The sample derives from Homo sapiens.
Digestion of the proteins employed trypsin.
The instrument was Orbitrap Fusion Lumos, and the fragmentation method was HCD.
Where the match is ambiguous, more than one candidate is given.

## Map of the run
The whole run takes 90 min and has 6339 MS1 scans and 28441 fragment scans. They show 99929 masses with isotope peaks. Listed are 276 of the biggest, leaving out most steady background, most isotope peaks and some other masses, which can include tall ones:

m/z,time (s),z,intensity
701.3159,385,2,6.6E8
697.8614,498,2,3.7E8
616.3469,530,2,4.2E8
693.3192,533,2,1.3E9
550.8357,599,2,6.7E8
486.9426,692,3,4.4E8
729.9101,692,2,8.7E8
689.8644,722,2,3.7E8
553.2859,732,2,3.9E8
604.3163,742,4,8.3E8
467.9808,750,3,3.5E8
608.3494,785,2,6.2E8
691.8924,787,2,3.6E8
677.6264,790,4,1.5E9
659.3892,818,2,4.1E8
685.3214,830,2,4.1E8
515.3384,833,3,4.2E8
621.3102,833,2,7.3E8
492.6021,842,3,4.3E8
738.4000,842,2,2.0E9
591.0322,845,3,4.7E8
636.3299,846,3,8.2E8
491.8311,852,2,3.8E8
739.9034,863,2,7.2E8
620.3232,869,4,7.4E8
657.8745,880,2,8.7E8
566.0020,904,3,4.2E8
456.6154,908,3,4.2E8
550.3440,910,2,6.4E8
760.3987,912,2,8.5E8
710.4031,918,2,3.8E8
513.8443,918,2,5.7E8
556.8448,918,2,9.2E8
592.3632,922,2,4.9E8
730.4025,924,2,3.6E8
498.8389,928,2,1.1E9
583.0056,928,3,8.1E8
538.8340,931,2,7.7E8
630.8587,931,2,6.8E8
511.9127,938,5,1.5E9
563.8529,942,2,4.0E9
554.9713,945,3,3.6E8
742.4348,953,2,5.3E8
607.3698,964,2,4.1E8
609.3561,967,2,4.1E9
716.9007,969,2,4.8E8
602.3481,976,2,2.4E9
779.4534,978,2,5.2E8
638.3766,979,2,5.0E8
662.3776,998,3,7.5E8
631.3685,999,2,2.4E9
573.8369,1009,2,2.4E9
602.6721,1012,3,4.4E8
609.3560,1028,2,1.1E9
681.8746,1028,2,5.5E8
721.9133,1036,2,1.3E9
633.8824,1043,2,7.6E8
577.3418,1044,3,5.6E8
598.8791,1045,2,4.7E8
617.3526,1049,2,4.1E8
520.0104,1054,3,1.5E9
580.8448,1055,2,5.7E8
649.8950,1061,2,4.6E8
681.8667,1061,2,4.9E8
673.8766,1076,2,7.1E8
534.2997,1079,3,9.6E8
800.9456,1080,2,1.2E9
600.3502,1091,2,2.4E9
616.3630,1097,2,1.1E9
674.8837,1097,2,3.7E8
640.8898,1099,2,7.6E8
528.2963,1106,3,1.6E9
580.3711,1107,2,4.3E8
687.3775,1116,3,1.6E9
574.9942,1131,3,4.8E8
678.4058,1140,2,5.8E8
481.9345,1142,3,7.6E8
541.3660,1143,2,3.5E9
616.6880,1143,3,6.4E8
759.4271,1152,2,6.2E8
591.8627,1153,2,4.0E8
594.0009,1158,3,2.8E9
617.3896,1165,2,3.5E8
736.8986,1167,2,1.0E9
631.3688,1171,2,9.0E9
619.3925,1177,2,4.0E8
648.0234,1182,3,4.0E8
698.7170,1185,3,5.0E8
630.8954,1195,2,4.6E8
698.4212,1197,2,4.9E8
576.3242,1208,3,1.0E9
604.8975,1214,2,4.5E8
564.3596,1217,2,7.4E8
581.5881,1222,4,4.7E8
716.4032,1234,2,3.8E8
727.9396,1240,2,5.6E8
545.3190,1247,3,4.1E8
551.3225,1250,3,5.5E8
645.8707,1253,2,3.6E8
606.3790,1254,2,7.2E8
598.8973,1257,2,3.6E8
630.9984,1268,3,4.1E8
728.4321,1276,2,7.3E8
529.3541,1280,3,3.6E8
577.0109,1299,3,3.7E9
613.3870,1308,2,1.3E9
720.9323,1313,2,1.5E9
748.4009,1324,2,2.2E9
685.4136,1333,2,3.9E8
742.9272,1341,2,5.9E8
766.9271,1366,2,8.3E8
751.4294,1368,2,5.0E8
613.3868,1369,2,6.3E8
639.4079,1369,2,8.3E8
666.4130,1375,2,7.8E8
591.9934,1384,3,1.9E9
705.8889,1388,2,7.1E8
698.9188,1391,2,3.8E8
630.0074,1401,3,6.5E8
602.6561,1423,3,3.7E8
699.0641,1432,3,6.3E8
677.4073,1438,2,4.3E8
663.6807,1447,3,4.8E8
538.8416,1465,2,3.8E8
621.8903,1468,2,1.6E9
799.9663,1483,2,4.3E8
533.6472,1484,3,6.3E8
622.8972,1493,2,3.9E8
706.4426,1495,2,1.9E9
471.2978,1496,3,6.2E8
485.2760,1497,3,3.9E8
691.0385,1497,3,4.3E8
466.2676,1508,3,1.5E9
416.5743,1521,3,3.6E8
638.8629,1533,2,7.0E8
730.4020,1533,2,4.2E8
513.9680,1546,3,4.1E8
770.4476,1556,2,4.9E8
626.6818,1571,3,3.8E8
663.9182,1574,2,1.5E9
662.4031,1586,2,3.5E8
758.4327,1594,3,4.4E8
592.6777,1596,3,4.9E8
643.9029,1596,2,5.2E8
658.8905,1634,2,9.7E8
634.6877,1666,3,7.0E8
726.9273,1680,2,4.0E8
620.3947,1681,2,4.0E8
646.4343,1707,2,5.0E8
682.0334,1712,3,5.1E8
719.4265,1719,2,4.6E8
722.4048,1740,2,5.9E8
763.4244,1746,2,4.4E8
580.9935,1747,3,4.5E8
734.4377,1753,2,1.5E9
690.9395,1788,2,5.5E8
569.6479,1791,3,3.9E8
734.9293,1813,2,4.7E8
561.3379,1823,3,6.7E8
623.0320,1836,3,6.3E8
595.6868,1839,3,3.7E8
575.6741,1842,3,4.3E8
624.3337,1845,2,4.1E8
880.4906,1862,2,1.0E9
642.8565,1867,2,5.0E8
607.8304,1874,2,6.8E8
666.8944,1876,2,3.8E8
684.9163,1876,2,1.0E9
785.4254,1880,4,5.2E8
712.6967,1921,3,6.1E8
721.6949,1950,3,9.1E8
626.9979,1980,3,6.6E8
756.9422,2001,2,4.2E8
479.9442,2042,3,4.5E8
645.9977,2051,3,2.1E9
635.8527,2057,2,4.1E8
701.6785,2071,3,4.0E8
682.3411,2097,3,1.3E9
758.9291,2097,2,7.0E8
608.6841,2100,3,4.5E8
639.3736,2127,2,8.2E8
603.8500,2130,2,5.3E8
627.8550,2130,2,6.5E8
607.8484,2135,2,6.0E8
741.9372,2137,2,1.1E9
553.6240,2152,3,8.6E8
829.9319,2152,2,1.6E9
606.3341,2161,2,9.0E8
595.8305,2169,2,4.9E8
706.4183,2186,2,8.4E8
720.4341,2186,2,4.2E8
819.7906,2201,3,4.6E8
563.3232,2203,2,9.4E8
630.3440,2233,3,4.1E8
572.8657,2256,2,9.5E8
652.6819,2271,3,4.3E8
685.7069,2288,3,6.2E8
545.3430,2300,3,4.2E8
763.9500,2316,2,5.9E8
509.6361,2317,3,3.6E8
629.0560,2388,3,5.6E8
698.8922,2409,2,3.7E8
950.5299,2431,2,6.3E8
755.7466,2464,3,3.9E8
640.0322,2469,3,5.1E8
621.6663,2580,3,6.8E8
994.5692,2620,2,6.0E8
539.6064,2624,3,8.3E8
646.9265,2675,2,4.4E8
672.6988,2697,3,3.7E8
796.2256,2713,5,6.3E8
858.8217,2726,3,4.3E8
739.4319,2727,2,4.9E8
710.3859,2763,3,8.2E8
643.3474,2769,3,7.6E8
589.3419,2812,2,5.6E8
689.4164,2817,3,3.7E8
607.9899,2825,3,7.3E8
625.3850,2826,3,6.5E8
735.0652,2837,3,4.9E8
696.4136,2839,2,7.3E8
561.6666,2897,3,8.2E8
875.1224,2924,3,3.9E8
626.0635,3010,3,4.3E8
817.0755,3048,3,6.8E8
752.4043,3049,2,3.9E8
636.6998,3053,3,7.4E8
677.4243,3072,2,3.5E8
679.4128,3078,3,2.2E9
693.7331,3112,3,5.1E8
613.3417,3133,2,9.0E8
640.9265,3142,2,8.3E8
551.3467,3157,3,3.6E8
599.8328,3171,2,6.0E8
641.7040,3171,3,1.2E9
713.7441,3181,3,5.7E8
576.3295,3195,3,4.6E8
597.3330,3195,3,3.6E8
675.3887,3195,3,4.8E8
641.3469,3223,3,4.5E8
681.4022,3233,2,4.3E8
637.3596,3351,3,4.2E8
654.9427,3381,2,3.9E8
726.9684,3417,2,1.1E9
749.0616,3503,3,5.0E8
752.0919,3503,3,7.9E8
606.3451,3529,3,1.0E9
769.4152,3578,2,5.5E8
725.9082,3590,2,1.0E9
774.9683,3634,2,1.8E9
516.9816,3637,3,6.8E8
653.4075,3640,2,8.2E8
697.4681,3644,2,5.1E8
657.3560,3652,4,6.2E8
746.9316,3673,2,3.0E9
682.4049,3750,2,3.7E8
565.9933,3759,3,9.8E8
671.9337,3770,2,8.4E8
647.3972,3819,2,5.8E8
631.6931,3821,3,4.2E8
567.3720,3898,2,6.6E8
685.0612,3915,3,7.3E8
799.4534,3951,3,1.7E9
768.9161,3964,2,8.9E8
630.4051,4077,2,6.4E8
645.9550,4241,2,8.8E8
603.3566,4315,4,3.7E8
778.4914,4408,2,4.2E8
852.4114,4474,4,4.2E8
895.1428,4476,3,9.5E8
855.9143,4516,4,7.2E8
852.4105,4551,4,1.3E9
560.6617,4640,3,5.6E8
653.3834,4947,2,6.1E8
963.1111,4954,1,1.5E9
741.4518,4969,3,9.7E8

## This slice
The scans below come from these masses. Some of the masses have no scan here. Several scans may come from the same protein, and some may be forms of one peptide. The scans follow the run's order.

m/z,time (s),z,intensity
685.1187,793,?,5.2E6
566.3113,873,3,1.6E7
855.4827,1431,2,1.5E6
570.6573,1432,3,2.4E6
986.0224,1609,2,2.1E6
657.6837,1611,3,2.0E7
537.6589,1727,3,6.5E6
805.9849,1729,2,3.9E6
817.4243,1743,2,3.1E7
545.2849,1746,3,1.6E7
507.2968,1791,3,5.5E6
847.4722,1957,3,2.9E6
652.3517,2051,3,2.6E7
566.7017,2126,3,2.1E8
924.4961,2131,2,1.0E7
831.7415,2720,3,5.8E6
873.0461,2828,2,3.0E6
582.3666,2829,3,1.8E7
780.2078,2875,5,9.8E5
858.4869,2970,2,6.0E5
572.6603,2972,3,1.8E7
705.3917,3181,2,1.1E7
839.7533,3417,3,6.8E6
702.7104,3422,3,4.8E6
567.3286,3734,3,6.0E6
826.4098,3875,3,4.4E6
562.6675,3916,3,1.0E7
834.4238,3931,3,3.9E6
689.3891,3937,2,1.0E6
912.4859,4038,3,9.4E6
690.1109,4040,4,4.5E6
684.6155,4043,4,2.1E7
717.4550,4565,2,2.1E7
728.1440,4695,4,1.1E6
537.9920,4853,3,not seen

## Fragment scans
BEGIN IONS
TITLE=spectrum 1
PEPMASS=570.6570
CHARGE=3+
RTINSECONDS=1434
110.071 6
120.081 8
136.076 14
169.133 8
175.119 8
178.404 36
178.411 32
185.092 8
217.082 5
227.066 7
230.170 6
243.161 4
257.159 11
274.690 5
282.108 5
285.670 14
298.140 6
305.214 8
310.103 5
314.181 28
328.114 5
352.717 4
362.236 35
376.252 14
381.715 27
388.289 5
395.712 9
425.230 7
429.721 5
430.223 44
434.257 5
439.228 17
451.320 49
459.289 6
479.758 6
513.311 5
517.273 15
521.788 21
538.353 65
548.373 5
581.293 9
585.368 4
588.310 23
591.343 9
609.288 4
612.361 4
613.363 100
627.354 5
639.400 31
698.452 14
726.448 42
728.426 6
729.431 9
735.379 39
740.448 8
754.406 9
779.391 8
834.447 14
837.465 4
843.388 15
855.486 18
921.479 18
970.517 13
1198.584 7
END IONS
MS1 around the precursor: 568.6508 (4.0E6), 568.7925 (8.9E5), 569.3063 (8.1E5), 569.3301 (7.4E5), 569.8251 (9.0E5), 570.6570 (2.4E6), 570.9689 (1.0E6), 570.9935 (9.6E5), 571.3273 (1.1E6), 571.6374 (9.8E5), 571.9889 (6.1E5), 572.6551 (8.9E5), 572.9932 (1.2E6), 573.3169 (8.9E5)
Fragment matches:
451.32	y(1)
538.35	y(2)
639.40	y(3)
740.45	y(4)
362.24	b(1)
459.29	b(2)
613.36	b(4)
726.45	b(5)
855.49	b(6)
970.52	b(7)
585.37	a(4)
698.45	a(5)
609.29	internal PPGLED
305.21	intact tag
Candidates: {"(tmtpro)-GPPGLEDTTSK(tmtpro)": "99%"}

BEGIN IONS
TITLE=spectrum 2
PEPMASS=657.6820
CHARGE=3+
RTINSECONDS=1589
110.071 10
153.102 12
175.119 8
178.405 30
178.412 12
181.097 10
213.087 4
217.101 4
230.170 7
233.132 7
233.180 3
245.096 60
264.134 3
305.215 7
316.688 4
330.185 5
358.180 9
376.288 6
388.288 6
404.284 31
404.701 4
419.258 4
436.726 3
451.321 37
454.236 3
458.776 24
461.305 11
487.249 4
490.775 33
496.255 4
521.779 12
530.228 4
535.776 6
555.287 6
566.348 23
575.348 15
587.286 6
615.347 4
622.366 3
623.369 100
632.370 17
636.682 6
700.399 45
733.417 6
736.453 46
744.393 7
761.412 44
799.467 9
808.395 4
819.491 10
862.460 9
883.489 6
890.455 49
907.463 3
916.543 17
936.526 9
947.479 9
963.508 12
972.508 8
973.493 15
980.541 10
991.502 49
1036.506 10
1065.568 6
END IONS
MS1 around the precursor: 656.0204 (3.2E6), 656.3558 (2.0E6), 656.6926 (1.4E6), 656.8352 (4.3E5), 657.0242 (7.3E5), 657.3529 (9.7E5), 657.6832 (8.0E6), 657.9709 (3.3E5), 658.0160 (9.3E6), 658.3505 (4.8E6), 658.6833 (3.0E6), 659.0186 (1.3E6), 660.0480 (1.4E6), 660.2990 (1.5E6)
Fragment matches:
451.32	y(1)
566.35	y(2)
623.37	y(3)
736.45	y(4)
883.49	y(5)
980.54	y(6)
490.78	y(6)^2+
404.28	b(1)
461.31	b(2)
575.35	b(3)
632.37	b(4)
761.41	b(5)
890.46	b(6)
991.50	b(7)
819.49	y(5)-CH4SO
916.54	y(6)-CH4SO
963.51	y(6)-NH3
458.78	y(6)-CH4SO^2+
615.35	b(4)-NH3
744.39	b(5)-NH3
973.49	b(7)-H2O
376.29	a(1)
733.42	a(5)
862.46	a(6)
217.10	internal PM(ox)-CO
245.10	internal PM(ox)
358.18	internal PM(ox)I
530.23	internal PM(ox)IGD
305.22	intact tag
Candidates: {"(tmtpro)-VGNGEETPM(ox)IGDK(tmtpro)": "99%"}

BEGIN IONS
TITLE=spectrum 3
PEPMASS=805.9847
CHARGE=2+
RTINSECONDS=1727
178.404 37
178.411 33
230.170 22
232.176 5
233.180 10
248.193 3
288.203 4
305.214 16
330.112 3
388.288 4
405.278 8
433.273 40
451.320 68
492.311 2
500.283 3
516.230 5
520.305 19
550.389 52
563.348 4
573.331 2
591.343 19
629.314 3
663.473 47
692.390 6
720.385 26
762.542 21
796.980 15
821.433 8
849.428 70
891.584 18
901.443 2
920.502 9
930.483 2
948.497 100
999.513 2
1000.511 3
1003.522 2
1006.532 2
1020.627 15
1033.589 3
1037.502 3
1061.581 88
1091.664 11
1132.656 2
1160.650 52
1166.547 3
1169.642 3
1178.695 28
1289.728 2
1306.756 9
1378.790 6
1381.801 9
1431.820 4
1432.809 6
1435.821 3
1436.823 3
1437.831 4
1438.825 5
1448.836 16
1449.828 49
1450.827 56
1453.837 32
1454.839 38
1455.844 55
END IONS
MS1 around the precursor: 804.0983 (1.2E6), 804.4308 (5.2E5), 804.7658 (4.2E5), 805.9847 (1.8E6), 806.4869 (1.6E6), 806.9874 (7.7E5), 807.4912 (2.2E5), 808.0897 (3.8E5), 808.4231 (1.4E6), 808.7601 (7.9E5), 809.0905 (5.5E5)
Fragment matches:
451.32	y(1)
550.39	y(2)
663.47	y(3)
762.54	y(4)
891.58	y(5)
1020.63	y(6)
1091.66	y(7)
1178.70	y(8)
433.27	b(1)
520.31	b(2)
591.34	b(3)
720.39	b(4)
849.43	b(5)
948.50	b(6)
1061.58	b(7)
1160.65	b(8)
573.33	b(3)-H2O
930.48	b(6)-H2O
405.28	a(1)
492.31	a(2)
563.35	a(3)
692.39	a(4)
821.43	a(5)
920.50	a(6)
1033.59	a(7)
1132.66	a(8)
796.98	p-H2O^2+
305.21	intact tag
Candidates: {"(tmtpro)-QSAEEVIVK(tmtpro)": "99%"}

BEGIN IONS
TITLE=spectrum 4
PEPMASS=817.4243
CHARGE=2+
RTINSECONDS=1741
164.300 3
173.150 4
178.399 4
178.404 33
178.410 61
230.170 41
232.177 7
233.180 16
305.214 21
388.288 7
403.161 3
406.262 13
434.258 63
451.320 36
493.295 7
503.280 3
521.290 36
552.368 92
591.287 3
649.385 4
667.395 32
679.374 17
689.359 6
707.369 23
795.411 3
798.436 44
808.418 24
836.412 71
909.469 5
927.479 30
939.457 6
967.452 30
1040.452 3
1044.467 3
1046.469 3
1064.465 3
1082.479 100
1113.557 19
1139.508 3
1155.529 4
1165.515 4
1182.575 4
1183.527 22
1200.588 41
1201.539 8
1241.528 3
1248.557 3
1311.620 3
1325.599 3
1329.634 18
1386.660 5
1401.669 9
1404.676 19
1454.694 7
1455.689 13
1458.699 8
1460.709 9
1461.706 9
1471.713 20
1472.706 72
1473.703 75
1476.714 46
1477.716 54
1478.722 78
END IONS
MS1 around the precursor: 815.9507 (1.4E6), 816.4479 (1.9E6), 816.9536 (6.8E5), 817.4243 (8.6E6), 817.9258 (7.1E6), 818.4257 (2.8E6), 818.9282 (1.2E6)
Fragment matches:
451.32	y(1)
552.37	y(2)
667.40	y(3)
798.44	y(4)
927.48	y(5)
1113.56	y(6)
1200.59	y(7)
434.26	b(1)
521.29	b(2)
707.37	b(3)
836.41	b(4)
967.45	b(5)
1082.48	b(6)
1183.53	b(7)
649.39	y(3)-H2O
909.47	y(5)-H2O
1182.58	y(7)-H2O
503.28	b(2)-H2O
689.36	b(3)-H2O
1064.47	b(6)-H2O
1165.52	b(7)-H2O
406.26	a(1)
493.30	a(2)
679.37	a(3)
939.46	a(5)
1155.53	a(7)
808.42	p-H2O^2+
403.16	internal SWE
305.21	intact tag
Candidates: {"(tmtpro)-ESWEMDTK(tmtpro)": "99%"}

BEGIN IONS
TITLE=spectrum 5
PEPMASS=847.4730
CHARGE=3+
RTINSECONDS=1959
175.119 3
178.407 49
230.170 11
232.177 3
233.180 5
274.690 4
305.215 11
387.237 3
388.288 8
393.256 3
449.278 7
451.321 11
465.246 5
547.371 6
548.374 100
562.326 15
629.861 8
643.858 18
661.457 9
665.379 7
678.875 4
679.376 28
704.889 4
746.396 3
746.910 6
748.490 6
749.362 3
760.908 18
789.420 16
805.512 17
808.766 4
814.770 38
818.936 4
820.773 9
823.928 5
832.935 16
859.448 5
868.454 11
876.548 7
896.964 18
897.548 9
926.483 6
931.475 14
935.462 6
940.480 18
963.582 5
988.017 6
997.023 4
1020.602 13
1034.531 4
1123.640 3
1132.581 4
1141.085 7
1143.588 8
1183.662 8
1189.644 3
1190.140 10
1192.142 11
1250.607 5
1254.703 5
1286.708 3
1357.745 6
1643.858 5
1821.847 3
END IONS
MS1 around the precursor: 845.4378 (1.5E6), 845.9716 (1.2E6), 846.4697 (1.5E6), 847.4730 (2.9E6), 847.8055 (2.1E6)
Fragment matches:
451.32	y(1)
548.37	y(2)
274.69	y(2)^2+
661.46	y(3)
748.49	y(4)
805.51	y(5)
876.55	y(6)
963.58	y(7)
1020.60	y(8)
1183.66	y(9)
1254.70	y(10)
1643.86	y(13)
465.25	b(1)
897.55	b(2)
449.28	b(2)^2+
1123.64	b(4)
562.33	b(4)^2+
1286.71	b(5)
643.86	b(5)^2+
1357.75	b(6)
679.38	b(6)^2+
760.91	b(7)^2+
789.42	b(8)^2+
832.94	b(9)^2+
868.45	b(10)^2+
896.96	b(11)^2+
940.48	b(12)^2+
997.02	b(13)^2+
823.93	b(9)-H2O^2+
859.45	b(10)-H2O^2+
931.48	b(12)-H2O^2+
988.02	b(13)-H2O^2+
305.22	intact tag
Candidates: {"(tmtpro)-C(cam)K(tmtpro)PEYAYGSAGSLPK(tmtpro)": "99%"}

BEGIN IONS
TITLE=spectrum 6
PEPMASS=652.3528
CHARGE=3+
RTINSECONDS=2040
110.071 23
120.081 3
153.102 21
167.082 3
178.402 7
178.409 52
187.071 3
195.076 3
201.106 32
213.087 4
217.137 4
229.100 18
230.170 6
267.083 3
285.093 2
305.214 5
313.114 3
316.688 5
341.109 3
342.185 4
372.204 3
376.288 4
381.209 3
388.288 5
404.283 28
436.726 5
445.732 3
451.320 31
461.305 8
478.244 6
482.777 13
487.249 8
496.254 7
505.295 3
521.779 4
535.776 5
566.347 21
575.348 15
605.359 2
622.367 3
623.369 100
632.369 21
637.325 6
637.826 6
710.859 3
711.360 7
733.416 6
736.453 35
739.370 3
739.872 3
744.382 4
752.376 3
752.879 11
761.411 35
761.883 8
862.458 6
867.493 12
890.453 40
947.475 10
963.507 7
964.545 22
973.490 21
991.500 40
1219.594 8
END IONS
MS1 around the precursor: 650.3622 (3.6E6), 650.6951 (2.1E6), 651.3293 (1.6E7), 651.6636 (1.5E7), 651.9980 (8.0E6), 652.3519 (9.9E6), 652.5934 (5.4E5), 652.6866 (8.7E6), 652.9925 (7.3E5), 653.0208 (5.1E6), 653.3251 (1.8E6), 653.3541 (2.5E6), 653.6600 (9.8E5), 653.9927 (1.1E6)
Compared with scan 2, this peptide measures about 15.99 Da lighter. Recurring here: that scan's b(4), b(5), b(6), b(7), y(1), y(2), y(3) and y(4). Moved by the same mass, divided by the ion's charge: that scan's y(5) to 867.49, y(6) to 964.55, y(6)^2+ to 482.78.
Fragment matches:
451.32	y(1)
566.35	y(2)
623.37	y(3)
736.45	y(4)
867.49	y(5)
964.55	y(6)
482.78	y(6)^2+
404.28	b(1)
461.31	b(2)
575.35	b(3)
632.37	b(4)
761.41	b(5)
890.45	b(6)
991.50	b(7)
1219.59	b(9)
605.36	y(3)-H2O
744.38	b(5)-NH3
973.49	b(7)-H2O
376.29	a(1)
733.42	a(5)
862.46	a(6)
963.51	a(7)
187.07	internal GE
201.11	internal PM-CO
229.10	internal PM
342.19	internal PMI
305.21	intact tag
Candidates: {"(tmtpro)-VGNGEETPMIGDK(tmtpro)": "99%"}

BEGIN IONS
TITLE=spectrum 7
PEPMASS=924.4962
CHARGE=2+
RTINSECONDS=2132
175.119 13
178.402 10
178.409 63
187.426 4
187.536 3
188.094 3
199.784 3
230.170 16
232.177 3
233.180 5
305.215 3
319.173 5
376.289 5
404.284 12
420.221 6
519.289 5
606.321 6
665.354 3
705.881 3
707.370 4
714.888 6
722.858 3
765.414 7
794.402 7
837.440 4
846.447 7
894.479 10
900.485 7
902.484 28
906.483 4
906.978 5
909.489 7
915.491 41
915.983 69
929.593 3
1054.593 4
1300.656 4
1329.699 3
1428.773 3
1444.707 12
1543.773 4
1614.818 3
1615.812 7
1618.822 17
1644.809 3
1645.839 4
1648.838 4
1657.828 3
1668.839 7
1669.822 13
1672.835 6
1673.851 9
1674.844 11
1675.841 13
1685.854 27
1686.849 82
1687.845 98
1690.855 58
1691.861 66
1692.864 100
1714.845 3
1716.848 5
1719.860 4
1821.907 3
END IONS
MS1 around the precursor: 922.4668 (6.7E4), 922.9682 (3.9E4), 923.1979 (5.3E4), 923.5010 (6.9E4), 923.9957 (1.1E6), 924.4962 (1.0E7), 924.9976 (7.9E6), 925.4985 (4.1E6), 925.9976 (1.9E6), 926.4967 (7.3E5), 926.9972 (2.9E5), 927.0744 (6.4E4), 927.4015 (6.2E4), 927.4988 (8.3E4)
Fragment matches: nothing assigned
Candidates: no reliable match

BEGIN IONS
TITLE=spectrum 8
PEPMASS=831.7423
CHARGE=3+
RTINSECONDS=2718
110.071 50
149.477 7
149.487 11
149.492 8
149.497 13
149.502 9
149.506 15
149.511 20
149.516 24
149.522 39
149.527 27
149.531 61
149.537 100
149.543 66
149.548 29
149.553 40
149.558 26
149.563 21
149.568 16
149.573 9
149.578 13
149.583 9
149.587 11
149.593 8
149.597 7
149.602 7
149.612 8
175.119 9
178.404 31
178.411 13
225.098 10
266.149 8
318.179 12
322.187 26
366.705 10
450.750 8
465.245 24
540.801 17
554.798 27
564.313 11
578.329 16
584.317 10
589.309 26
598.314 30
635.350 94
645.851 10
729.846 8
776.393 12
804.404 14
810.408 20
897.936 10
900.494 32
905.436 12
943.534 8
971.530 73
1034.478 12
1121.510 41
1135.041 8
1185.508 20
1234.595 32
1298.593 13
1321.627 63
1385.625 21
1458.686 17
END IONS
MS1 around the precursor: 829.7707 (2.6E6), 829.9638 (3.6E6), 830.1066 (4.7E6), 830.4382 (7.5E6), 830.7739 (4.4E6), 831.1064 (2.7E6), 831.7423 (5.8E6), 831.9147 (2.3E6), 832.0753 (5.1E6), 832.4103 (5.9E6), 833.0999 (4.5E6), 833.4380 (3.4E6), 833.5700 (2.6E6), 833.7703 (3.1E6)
Fragment matches:
175.12	y(1)
322.19	y(2)
564.31	y(4)
1185.51	y(9)
1298.59	y(10)
1385.63	y(11)
465.25	b(1)
578.33	b(2)
635.35	b(3)
900.49	b(6)
971.53	b(7)
554.80	b(8)^2+
598.31	b(9)^2+
776.39	y(6)-CH4SO
905.44	y(7)-CH4SO
1034.48	y(8)-CH4SO
1121.51	y(9)-CH4SO
1234.60	y(10)-CH4SO
1321.63	y(11)-CH4SO
1458.69	y(12)-CH4SO
589.31	b(9)-H2O^2+
645.85	b(10)-H2O^2+
943.53	a(7)
810.41	p-CH4SO^3+
266.15	internal PPA
110.07	imm. H
Candidates: {"(tmtpro)-C(cam)LGPPAAHSLSEEM(ox)ELEFR": "99%"}

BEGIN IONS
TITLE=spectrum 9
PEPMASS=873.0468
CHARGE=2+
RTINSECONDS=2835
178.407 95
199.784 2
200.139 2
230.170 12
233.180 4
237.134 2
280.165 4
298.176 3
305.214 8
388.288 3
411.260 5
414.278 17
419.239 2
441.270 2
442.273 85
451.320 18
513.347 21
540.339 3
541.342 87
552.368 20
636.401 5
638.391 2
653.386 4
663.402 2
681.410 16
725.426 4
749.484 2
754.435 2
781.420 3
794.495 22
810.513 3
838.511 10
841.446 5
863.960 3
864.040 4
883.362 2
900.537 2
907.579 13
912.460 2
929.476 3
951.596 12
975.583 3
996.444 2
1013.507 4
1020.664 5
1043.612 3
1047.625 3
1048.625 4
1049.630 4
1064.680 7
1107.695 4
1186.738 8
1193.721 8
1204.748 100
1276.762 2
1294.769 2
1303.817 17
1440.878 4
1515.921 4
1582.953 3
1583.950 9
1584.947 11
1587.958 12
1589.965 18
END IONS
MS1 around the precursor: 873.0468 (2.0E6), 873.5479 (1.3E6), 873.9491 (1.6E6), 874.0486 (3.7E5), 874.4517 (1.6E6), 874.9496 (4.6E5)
Fragment matches:
451.32	y(1)
552.37	y(2)
681.41	y(3)
794.50	y(4)
907.58	y(5)
1020.66	y(6)
1107.70	y(7)
1204.75	y(8)
1303.82	y(9)
442.27	b(1)
541.34	b(2)
638.39	b(3)
725.43	b(4)
838.51	b(5)
951.60	b(6)
1064.68	b(7)
1193.72	b(8)
1294.77	b(9)
663.40	y(3)-H2O
1186.74	y(8)-H2O
1276.76	b(9)-H2O
414.28	a(1)
513.35	a(2)
810.51	a(5)
864.04	p-H2O^2+
280.17	internal PSL-H2O
298.18	internal PSL
411.26	internal PSLI
653.39	internal PSLILE
305.21	intact tag
Candidates: {"(tmtpro)-HVPSLILETK(tmtpro)": "99%"}

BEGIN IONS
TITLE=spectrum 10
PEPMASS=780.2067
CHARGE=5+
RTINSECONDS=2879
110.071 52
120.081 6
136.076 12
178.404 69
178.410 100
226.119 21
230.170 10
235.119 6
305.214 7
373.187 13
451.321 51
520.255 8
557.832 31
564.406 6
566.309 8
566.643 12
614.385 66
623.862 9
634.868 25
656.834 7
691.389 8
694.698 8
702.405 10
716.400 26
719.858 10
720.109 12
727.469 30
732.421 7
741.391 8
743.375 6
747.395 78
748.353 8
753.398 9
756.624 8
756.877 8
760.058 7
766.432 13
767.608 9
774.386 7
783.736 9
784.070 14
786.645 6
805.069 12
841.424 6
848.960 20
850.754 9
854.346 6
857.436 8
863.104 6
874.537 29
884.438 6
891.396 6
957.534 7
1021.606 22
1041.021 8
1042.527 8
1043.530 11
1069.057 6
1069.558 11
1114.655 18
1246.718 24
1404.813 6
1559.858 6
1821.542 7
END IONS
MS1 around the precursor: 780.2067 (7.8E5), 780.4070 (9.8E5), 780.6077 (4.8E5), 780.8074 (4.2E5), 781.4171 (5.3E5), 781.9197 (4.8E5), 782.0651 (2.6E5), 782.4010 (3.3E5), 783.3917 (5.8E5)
Fragment matches:
451.32	y(1)
614.39	y(2)
727.47	y(3)
874.54	y(4)
1021.61	y(5)
1246.72	y(7)
623.86	y(7)^2+
1114.66	b(8)
557.83	b(8)^2+
634.87	b(10)^2+
716.40	b(11)^2+
1559.86	b(12)
848.96	b(13)^2+
566.31	b(13)^3+
743.38	b(18)^3+
805.07	b(20)^3+
850.75	b(21)^3+
884.44	b(22)^3+
1043.53	y(15)-H2O^2+
226.12	internal PQ
235.12	internal HP
373.19	internal PQF
520.26	internal PQFF
110.07	imm. H
120.08	imm. F
136.08	imm. Y
305.21	intact tag
566.64	b(13)^3+ iso1
Candidates: {"(tmtpro)-VSRPEAAVPGYQHPSEAM(ox)NAHTPQFFIYK(tmtpro)": "99%"}

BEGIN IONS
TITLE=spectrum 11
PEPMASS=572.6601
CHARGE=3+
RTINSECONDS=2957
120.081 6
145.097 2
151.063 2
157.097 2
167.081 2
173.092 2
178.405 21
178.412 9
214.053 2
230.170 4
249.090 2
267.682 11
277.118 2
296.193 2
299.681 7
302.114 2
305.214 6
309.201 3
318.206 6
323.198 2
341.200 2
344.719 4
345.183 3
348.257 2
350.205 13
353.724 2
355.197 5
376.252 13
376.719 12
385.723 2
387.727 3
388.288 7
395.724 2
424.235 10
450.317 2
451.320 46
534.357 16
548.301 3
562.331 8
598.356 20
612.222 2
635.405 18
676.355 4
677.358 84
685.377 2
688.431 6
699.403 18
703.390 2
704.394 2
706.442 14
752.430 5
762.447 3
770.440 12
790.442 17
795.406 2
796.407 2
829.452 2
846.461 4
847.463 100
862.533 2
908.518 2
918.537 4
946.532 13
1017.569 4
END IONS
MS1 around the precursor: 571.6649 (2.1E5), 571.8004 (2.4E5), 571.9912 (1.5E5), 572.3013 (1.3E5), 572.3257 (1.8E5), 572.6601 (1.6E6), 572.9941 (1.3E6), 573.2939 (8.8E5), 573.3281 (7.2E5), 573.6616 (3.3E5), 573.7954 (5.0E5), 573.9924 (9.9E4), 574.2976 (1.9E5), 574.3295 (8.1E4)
Fragment matches:
451.32	y(1)
598.36	y(2)
299.68	y(2)^2+
699.40	y(3)
350.21	y(3)^2+
770.44	y(4)
385.72	y(4)^2+
376.25	b(1)
562.33	b(2)
677.36	b(3)
790.44	b(4)
847.46	b(5)
946.53	b(6)
1017.57	b(7)
534.36	y(2)-CH4SO
267.68	y(2)-CH4SO^2+
635.41	y(3)-CH4SO
318.21	y(3)-CH4SO^2+
341.20	y(3)-H2O^2+
706.44	y(4)-CH4SO
752.43	y(4)-H2O
353.72	y(4)-CH4SO^2+
376.72	y(4)-H2O^2+
862.53	y(6)-CH4SO
908.52	y(6)-H2O
829.45	b(5)-H2O
348.26	a(1)
762.45	a(4)
918.54	a(6)
145.10	internal AT-CO
157.10	internal GV
173.09	internal AT
249.09	internal TM(ox)
302.11	internal WD
305.21	intact tag
Candidates: {"(tmtpro)-AWDIGVATM(ox)K(tmtpro)": "99%"}

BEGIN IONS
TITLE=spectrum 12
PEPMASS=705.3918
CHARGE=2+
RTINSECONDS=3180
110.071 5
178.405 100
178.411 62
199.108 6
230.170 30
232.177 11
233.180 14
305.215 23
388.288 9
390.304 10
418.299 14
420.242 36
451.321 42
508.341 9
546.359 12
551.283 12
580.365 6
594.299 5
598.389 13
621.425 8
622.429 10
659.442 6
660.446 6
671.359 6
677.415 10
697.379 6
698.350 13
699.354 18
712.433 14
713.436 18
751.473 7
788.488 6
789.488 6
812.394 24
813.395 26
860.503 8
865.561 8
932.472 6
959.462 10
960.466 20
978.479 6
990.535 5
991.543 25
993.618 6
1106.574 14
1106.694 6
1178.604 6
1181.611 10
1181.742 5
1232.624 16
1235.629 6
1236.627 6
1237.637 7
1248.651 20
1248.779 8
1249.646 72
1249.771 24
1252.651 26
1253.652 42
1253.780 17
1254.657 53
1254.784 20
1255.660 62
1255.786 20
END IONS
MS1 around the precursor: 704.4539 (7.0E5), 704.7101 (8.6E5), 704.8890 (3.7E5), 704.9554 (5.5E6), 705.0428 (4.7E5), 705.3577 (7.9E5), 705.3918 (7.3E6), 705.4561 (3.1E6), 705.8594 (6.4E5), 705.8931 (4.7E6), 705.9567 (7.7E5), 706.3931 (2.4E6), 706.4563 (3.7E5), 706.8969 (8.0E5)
Fragment matches:
451.32	y(1)
990.54	y(6)
420.24	b(1)
551.28	b(2)
959.46	b(6)
110.07	imm. H
305.22	intact tag
Candidates: {"(tmtpro)-DMAEAHK(tmtpro)": "85%"}

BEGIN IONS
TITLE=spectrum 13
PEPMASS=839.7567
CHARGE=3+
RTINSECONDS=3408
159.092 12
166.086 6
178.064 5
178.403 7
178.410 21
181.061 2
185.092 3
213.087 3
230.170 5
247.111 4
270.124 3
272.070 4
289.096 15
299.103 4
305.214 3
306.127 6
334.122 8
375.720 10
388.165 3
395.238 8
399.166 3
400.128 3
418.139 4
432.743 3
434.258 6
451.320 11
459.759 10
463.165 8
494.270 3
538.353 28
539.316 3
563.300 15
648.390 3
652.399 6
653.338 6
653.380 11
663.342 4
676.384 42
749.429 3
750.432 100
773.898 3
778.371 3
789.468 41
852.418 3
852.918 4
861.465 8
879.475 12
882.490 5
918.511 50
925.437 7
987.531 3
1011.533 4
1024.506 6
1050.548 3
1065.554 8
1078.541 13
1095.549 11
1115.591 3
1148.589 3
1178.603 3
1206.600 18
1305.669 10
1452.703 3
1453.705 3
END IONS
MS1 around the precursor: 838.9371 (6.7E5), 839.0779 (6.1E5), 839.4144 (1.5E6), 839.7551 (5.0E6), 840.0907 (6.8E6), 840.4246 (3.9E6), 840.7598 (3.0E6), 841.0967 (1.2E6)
Fragment matches:
451.32	y(1)
538.35	y(2)
653.38	y(3)
750.43	y(4)
375.72	y(4)^2+
879.48	y(5)
1065.55	y(6)
434.26	b(1)
563.30	b(2)
676.38	b(3)
789.47	b(4)
918.51	b(5)
1078.54	b(6)
1206.60	b(7)
1305.67	b(8)
1452.70	b(9)
861.47	y(5)-H2O
1148.59	y(7)-CH4SO
648.39	a(3)
1050.55	a(6)
1178.60	a(7)
185.09	internal PD-CO
213.09	internal PD
247.11	internal VM(ox)
289.10	internal C(cam)Q
306.13	internal M(ox)W-CO
334.12	internal M(ox)W
388.17	internal C(cam)QV
400.13	internal EC(cam)Q-H2O
418.14	internal EC(cam)Q
463.17	internal M(ox)WE
159.09	imm. W
305.21	intact tag
1453.71	b(9) iso1
Candidates: {"(tmtpro)-EEILEC(cam)QVM(ox)WEPDSK(tmtpro)": "99%"}

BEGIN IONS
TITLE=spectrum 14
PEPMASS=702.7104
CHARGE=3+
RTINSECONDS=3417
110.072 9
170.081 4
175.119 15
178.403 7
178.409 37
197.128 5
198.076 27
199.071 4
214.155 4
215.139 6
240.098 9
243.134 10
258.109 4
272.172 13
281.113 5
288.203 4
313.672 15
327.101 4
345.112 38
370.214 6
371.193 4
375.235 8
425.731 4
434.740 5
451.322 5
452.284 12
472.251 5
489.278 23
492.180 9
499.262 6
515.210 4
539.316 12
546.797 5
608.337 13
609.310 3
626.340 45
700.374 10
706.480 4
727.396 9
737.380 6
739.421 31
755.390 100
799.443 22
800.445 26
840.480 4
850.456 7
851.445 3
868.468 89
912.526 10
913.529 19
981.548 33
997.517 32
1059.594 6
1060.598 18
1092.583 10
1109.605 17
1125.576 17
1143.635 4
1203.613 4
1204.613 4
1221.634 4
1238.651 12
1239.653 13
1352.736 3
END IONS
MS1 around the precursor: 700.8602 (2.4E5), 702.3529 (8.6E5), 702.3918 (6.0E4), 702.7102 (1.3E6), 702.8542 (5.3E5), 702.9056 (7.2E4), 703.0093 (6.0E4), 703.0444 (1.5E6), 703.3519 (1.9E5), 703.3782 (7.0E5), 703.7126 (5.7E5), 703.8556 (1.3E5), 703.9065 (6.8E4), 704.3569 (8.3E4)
Fragment matches:
175.12	y(1)
288.20	y(2)
375.24	y(3)
489.28	y(4)
313.67	y(5)^2+
739.42	y(6)
370.21	y(6)^2+
434.74	y(7)^2+
981.55	y(8)
1109.61	y(9)
452.28	b(1)
539.32	b(2)
755.39	b(4)
868.47	b(5)
997.52	b(6)
1125.58	b(7)
1238.65	b(8)
472.25	y(4)-NH3
609.31	y(5)-NH3
851.45	y(7)-NH3
425.73	y(7)-H2O^2+
1092.58	y(9)-NH3
546.80	y(9)-NH3^2+
608.34	b(3)-H2O
737.38	b(4)-H2O
850.46	b(5)-H2O
1221.63	b(8)-NH3
727.40	a(4)
840.48	a(5)
215.14	internal EL-CO
240.10	internal EQ-H2O
243.13	internal EL
258.11	internal EQ
371.19	internal LEQ
110.07	imm. H
1239.65	b(8) iso1
Candidates: {"(tmtpro)-FSSELEQIELHNSIR": "99%"}

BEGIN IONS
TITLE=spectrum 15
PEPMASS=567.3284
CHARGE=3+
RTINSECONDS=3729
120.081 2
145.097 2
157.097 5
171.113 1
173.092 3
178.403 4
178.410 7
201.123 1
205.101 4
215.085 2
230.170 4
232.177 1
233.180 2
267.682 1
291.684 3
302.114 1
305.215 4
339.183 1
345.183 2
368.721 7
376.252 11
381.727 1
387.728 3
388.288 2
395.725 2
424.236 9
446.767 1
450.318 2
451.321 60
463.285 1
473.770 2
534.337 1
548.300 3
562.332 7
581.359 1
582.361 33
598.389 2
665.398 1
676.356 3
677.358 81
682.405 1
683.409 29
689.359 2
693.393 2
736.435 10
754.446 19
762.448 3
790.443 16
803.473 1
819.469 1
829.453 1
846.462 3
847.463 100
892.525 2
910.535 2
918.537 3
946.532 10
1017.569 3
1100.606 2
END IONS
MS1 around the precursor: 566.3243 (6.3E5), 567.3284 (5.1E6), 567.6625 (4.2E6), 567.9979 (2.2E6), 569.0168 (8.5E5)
Against scan 11, this peptide measures about 16.00 Da lighter. Recurring here: scan 11's b(1), b(2), b(3), b(4), b(5), b(6), b(7) and y(1). Shifted by that mass, divided by the ion's charge: scan 11's y(2) to 582.36, y(2)^2+ to 291.68, y(3) to 683.41, y(4) to 754.45.
Fragment matches:
451.32	y(1)
582.36	y(2)
291.68	y(2)^2+
683.41	y(3)
754.45	y(4)
910.54	y(6)
376.25	b(1)
562.33	b(2)
677.36	b(3)
790.44	b(4)
847.46	b(5)
946.53	b(6)
1017.57	b(7)
665.40	y(3)-H2O
736.44	y(4)-H2O
368.72	y(4)-H2O^2+
892.53	y(6)-H2O
446.77	y(6)-H2O^2+
829.45	b(5)-H2O
1100.61	b(8)-H2O
534.34	a(2)
762.45	a(4)
819.47	a(5)
918.54	a(6)
145.10	internal AT-CO
157.10	internal GV
171.11	internal IG
173.09	internal AT
302.11	internal WD
305.22	intact tag
Candidates: {"(tmtpro)-AWDIGVATMK(tmtpro)": "99%"}

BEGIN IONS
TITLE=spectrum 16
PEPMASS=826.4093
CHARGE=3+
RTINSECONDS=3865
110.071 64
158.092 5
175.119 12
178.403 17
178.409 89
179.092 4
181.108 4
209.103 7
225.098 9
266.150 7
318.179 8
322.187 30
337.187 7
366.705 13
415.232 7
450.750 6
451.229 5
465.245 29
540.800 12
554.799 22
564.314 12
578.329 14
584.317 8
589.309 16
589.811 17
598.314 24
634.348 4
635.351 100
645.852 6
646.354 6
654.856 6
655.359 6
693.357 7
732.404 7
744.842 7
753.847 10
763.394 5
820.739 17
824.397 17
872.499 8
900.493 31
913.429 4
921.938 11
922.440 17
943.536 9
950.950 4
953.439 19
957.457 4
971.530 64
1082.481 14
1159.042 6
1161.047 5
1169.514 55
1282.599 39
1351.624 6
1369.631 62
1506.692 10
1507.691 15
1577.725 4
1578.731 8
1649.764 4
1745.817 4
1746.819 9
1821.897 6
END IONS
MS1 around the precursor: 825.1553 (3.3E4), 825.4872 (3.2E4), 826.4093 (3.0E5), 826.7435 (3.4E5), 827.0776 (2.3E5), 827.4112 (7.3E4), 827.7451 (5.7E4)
Against scan 8, this peptide measures about 16.00 Da lighter. Recurring here: scan 8's b(3), b(6), b(7), b(8)^2+, b(9)^2+, y(1), y(2) and y(4). Moved by the same mass: scan 8's y(9) to 1169.51, y(10) to 1282.60, y(11) to 1369.63.
Fragment matches:
175.12	y(1)
322.19	y(2)
451.23	y(3)
564.31	y(4)
693.36	y(5)
824.40	y(6)
953.44	y(7)
1082.48	y(8)
1169.51	y(9)
1282.60	y(10)
1369.63	y(11)
1506.69	y(12)
753.85	y(12)^2+
1577.73	y(13)
1745.82	y(15)
921.94	y(16)^2+
465.25	b(1)
578.33	b(2)
635.35	b(3)
732.40	b(4)
900.49	b(6)
971.53	b(7)
554.80	b(8)^2+
598.31	b(9)^2+
654.86	b(10)^2+
957.46	b(15)^2+
158.09	y(1)-NH3
1351.62	y(11)-H2O
744.84	y(12)-H2O^2+
913.43	y(16)-NH3^2+
589.31	b(9)-H2O^2+
645.85	b(10)-H2O^2+
872.50	a(6)
943.54	a(7)
820.74	p-NH3^3+
181.11	internal AH-CO
209.10	internal AH
225.10	internal HS
266.15	internal PPA
337.19	internal PPAA
110.07	imm. H
589.81	b(9)-H2O^2+ iso1
646.35	b(10)-H2O^2+ iso1
655.36	b(10)^2+ iso1
922.44	y(16)^2+ iso1
1507.69	y(12) iso1
1578.73	y(13) iso1
Candidates: {"(tmtpro)-C(cam)LGPPAAHSLSEEMELEFR": "99%"}

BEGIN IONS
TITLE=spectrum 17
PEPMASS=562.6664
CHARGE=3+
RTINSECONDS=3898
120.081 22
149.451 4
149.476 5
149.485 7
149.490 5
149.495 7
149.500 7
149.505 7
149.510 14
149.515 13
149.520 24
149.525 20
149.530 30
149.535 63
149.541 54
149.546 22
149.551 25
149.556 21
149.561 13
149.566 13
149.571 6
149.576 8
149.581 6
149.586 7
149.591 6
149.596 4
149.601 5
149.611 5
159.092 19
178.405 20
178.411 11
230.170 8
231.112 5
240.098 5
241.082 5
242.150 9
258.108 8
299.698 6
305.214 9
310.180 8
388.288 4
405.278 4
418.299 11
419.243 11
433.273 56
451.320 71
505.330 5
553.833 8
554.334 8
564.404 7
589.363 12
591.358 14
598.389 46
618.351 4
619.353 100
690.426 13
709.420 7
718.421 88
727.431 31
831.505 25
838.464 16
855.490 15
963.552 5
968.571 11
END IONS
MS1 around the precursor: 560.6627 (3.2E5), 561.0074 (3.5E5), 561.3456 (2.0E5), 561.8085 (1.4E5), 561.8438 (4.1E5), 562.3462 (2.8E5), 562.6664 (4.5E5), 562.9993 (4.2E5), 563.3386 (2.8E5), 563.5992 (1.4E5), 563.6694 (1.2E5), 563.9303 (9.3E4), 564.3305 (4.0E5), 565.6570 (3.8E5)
Fragment matches:
451.32	y(1)
598.39	y(2)
299.70	y(2)^2+
727.43	y(3)
855.49	y(4)
968.57	y(5)
433.27	b(1)
619.35	b(2)
718.42	b(3)
831.51	b(4)
709.42	y(3)-H2O
838.46	y(4)-NH3
419.24	y(4)-H2O^2+
405.28	a(1)
591.36	a(2)
690.43	a(3)
240.10	internal QE-H2O
242.15	internal IQ
258.11	internal QE
120.08	imm. F
159.09	imm. W
305.21	intact tag
Candidates: {"(tmtpro)-QWVIQEFK(tmtpro)": "99%"}

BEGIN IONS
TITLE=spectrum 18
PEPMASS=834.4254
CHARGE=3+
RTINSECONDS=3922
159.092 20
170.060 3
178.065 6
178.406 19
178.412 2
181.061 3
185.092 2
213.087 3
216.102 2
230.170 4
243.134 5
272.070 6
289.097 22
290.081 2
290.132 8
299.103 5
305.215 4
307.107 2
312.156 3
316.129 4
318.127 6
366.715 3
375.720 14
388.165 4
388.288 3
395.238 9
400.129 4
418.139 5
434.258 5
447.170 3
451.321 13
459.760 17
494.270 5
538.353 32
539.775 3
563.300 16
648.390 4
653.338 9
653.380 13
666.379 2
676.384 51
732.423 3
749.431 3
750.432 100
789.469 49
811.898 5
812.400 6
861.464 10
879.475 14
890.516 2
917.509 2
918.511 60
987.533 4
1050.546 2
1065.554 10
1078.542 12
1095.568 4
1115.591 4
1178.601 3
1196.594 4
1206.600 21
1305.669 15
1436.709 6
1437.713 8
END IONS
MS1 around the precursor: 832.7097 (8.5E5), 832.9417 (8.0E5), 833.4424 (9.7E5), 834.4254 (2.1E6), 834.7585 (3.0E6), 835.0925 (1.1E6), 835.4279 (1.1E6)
Relative to scan 13, the neutral mass is about 15.99 Da lighter. The peaks in common include that scan's b(8), y(1), y(2), y(3), y(4), y(4)^2+, y(5) and y(6). Shifted by that mass: scan 13's b(9) to 1436.71.
Fragment matches:
451.32	y(1)
538.35	y(2)
653.38	y(3)
750.43	y(4)
375.72	y(4)^2+
879.48	y(5)
1065.55	y(6)
1196.59	y(7)
434.26	b(1)
563.30	b(2)
676.38	b(3)
789.47	b(4)
918.51	b(5)
1078.54	b(6)
1206.60	b(7)
1305.67	b(8)
1436.71	b(9)
732.42	y(4)-H2O
366.72	y(4)-H2O^2+
861.46	y(5)-H2O
648.39	a(3)
890.52	a(5)
1050.55	a(6)
1178.60	a(7)
185.09	internal PD-CO
213.09	internal PD
243.13	internal EI
272.07	internal EC(cam)-H2O
289.10	internal C(cam)Q
290.08	internal EC(cam)
290.13	internal MW-CO
316.13	internal WE
318.13	internal MW
388.17	internal C(cam)QV
400.13	internal EC(cam)Q-H2O
418.14	internal EC(cam)Q
447.17	internal MWE
159.09	imm. W
305.22	intact tag
1437.71	b(9) iso1
Candidates: {"(tmtpro)-EEILEC(cam)QVMWEPDSK(tmtpro)": "99%"}

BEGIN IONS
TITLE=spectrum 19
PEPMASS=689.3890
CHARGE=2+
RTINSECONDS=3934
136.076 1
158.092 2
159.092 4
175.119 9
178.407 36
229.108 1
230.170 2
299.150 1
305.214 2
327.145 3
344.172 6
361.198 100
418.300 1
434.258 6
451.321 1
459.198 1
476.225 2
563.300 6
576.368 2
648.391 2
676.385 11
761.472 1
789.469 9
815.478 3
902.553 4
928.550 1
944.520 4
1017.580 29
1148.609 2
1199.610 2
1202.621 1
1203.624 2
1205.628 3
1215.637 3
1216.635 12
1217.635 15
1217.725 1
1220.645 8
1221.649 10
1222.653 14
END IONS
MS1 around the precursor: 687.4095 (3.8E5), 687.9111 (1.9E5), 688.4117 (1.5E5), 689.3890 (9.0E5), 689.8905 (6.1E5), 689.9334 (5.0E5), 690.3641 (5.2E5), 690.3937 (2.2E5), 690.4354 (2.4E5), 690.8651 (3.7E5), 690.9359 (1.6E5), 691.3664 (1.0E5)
Fragment matches:
175.12	y(1)
361.20	y(2)
476.23	y(3)
815.48	y(6)
944.52	y(7)
434.26	b(1)
563.30	b(2)
676.39	b(3)
789.47	b(4)
902.55	b(5)
1017.58	b(6)
158.09	y(1)-NH3
344.17	y(2)-NH3
459.20	y(3)-NH3
648.39	a(3)
761.47	a(4)
159.09	imm. W
305.21	intact tag
Candidates: {"(tmtpro)-EELLLDWR": "99%"}

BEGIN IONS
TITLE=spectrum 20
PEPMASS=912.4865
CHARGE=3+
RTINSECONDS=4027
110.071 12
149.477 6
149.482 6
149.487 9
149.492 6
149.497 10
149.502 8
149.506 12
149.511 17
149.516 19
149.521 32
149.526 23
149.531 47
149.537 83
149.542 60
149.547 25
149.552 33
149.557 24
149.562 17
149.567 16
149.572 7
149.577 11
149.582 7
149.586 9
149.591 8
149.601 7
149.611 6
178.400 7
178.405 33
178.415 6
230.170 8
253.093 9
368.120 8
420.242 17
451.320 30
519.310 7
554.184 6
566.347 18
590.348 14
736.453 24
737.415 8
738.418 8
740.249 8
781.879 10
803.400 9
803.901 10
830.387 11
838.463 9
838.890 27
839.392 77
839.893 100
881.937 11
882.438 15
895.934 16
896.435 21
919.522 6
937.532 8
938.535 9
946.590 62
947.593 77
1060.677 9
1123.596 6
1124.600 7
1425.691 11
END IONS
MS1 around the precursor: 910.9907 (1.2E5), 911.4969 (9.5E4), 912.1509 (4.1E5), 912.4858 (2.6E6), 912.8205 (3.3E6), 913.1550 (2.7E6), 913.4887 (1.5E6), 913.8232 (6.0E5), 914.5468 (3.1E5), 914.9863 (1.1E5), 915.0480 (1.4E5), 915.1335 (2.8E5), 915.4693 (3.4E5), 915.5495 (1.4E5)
Fragment matches:
451.32	y(1)
566.35	y(2)
736.45	y(4)
946.59	y(6)
420.24	b(1)
519.31	b(2)
590.35	b(3)
737.42	b(4)
838.46	b(5)
937.53	b(6)
1123.60	b(8)
838.89	b(13)^2+
919.52	b(6)-H2O
368.12	internal DHD
110.07	imm. H
938.54	b(6) iso1
1124.60	b(8) iso1
Candidates: {"(tmtpro)-DVAFTVGEGEDHDIPIGIDK(tmtpro)": "99%"}

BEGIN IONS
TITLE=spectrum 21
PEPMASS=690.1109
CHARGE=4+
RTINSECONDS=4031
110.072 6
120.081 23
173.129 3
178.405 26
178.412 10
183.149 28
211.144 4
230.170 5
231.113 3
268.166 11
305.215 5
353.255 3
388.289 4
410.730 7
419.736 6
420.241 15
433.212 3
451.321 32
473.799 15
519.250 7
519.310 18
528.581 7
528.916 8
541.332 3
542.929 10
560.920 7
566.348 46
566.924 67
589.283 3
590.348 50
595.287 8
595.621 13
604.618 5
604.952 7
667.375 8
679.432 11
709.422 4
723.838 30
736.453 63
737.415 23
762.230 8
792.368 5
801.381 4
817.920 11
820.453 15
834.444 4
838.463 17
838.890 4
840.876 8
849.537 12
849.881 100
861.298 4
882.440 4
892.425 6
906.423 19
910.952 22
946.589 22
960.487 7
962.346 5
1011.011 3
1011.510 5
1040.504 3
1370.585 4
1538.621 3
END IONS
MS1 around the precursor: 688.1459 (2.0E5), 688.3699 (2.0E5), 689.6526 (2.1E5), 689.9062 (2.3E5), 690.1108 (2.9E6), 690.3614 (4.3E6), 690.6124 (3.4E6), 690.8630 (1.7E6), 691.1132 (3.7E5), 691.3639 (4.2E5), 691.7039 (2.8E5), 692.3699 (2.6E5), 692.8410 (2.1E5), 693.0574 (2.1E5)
Against scan 20, this peptide measures about 21.98 Da heavier. Recurring here: scan 20's b(2), b(3), b(4), b(5), y(1), y(2), y(4) and y(6). Shifted by that mass, divided by the ion's charge: that scan's b(13)^2+ to 849.88.
Fragment matches:
451.32	y(1)
566.35	y(2)
679.43	y(3)
736.45	y(4)
849.54	y(5)
946.59	y(6)
473.80	y(6)^2+
667.38	y(9)^2+
817.92	y(12)^2+
882.44	y(13)^2+
910.95	y(14)^2+
960.49	y(15)^2+
1011.01	y(16)^2+
420.24	b(1)
519.31	b(2)
590.35	b(3)
737.42	b(4)
838.46	b(5)
849.88	b(13)^2+
906.42	b(14)^2+
820.45	b(5)-H2O
840.88	b(13)-H2O^2+
709.42	a(4)
183.15	internal IP-CO
211.14	internal IP
268.17	internal PIG
110.07	imm. H
120.08	imm. F
305.22	intact tag
1011.51	y(16)^2+ iso1
Candidates: {"(tmtpro)-DVAFTVGEGEDHDIPIGIDK(tmtpro) with a sodium ion in place of a proton (+21.982 Da) (unlocalised)": "90%"}

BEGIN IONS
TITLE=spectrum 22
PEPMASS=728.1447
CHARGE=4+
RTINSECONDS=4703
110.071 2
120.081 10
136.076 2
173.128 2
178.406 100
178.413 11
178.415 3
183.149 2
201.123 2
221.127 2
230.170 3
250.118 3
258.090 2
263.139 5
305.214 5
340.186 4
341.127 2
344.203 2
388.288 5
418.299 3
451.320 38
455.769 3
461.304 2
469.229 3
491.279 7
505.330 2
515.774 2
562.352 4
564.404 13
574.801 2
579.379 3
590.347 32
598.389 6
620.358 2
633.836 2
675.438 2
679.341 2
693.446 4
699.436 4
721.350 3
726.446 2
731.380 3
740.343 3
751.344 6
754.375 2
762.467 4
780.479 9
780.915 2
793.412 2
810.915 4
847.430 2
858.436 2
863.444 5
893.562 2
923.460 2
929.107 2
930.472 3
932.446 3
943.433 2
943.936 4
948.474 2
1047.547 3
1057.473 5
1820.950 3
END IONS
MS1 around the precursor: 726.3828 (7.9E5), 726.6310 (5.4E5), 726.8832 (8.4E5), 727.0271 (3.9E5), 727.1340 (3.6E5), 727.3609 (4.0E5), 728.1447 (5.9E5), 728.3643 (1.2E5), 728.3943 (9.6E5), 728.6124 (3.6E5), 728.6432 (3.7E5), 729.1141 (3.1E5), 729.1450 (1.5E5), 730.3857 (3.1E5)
Fragment matches: nothing assigned
Candidates: unassigned

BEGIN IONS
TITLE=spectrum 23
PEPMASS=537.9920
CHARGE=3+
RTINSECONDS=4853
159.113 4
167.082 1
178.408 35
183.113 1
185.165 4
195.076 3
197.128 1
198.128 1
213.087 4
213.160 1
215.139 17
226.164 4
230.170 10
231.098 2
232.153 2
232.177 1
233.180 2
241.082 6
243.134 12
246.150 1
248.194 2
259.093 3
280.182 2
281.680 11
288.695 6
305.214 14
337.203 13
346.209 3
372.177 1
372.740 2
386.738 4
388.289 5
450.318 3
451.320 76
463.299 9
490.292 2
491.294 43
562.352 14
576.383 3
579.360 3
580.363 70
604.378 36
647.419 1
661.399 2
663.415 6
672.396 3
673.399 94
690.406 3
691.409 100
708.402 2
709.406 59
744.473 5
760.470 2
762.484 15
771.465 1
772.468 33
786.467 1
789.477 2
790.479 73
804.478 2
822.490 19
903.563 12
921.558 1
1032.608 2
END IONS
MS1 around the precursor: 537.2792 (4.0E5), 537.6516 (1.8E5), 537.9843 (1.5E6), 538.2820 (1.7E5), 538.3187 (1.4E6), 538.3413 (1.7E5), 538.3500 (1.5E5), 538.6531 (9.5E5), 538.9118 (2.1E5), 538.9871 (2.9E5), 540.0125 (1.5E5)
Fragment matches:
451.32	y(1)
226.16	y(1)^2+
580.36	y(2)
709.41	y(3)
822.49	y(4)
921.56	y(5)
491.29	b(1)
604.38	b(2)
691.41	b(3)
790.48	b(4)
903.56	b(5)
1032.61	b(6)
562.35	y(2)-H2O
281.68	y(2)-H2O^2+
804.48	y(4)-H2O
673.40	b(3)-H2O
772.47	b(4)-H2O
463.30	a(1)
576.38	a(2)
663.42	a(3)
762.48	a(4)
185.17	internal VL-CO
213.16	internal VL
215.14	internal LE-CO
231.10	internal EE-CO
241.08	internal EE-H2O
243.13	internal LE
259.09	internal EE
372.18	internal LEE
305.21	intact tag
Candidates: {"(tmtpro)-WLSVLEEK(tmtpro)": "99%"}

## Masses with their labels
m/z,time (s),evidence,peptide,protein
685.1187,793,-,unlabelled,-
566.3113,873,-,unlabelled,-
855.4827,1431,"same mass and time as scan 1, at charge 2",(tmtpro)-GPPGLEDTTSK(tmtpro),USP19
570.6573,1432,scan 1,(tmtpro)-GPPGLEDTTSK(tmtpro),USP19
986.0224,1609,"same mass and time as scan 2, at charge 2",(tmtpro)-VGNGEETPM(ox)IGDK(tmtpro),FKBP5
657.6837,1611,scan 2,(tmtpro)-VGNGEETPM(ox)IGDK(tmtpro),FKBP5
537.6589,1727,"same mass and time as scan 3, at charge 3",(tmtpro)-QSAEEVIVK(tmtpro),USP19
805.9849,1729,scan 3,(tmtpro)-QSAEEVIVK(tmtpro),USP19
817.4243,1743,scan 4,(tmtpro)-ESWEMDTK(tmtpro),FKBP5
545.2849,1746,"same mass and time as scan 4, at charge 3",(tmtpro)-ESWEMDTK(tmtpro),FKBP5
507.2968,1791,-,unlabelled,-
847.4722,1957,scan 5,(tmtpro)-C(cam)K(tmtpro)PEYAYGSAGSLPK(tmtpro),FKBP5
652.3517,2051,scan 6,(tmtpro)-VGNGEETPMIGDK(tmtpro),FKBP5
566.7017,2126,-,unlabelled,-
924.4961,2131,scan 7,unlabelled,-
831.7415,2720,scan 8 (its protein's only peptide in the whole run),(tmtpro)-C(cam)LGPPAAHSLSEEM(ox)ELEFR,P3H1 (rests on one peptide)
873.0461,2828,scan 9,(tmtpro)-HVPSLILETK(tmtpro),AACS
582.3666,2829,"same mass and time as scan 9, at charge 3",(tmtpro)-HVPSLILETK(tmtpro),AACS
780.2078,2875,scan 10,(tmtpro)-VSRPEAAVPGYQHPSEAM(ox)NAHTPQFFIYK(tmtpro),USP19
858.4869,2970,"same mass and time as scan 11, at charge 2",(tmtpro)-AWDIGVATM(ox)K(tmtpro),FKBP5
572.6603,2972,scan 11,(tmtpro)-AWDIGVATM(ox)K(tmtpro),FKBP5
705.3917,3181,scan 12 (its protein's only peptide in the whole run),(tmtpro)-DMAEAHK(tmtpro),PSMD9 (rests on one peptide)
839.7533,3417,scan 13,(tmtpro)-EEILEC(cam)QVM(ox)WEPDSK(tmtpro),AACS
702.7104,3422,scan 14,(tmtpro)-FSSELEQIELHNSIR,TMA16
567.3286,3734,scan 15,(tmtpro)-AWDIGVATMK(tmtpro),FKBP5
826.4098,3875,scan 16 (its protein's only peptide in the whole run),(tmtpro)-C(cam)LGPPAAHSLSEEMELEFR,P3H1 (rests on one peptide)
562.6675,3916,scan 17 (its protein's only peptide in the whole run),(tmtpro)-QWVIQEFK(tmtpro),FNTA (rests on one peptide)
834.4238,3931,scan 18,(tmtpro)-EEILEC(cam)QVMWEPDSK(tmtpro),AACS
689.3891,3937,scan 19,(tmtpro)-EELLLDWR,a variant or close relative of USP19
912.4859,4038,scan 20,(tmtpro)-DVAFTVGEGEDHDIPIGIDK(tmtpro),FKBP5
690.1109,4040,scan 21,(tmtpro)-DVAFTVGEGEDHDIPIGIDK(tmtpro) with a sodium ion in place of a proton (+21.982 Da); the site is not settled,FKBP5
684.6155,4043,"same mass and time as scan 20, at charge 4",(tmtpro)-DVAFTVGEGEDHDIPIGIDK(tmtpro),FKBP5
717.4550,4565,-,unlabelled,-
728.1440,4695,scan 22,unlabelled,-
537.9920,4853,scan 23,(tmtpro)-WLSVLEEK(tmtpro),AACS

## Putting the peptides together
- Scans 1, 3, 10 and 19: 4 peptides of Ubiquitin carboxyl-terminal hydrolase 19 (USP19, O94966) or of its close relatives.
- Scans 2, 4, 5, 6, 11, 15, 20 and 21: 5 peptides of Peptidyl-prolyl cis-trans isomerase FKBP5 (FKBP5, Q13451). These scans cover residues 40-52, 89-98, 107-121, 185-204 and 255-262 of its 457 residues.
- Scans 9, 13, 18 and 23: 3 peptides of Acetoacetyl-CoA synthetase (AACS, Q86V21). These scans cover residues 10-24, 384-391 and 615-624 of its 672 residues.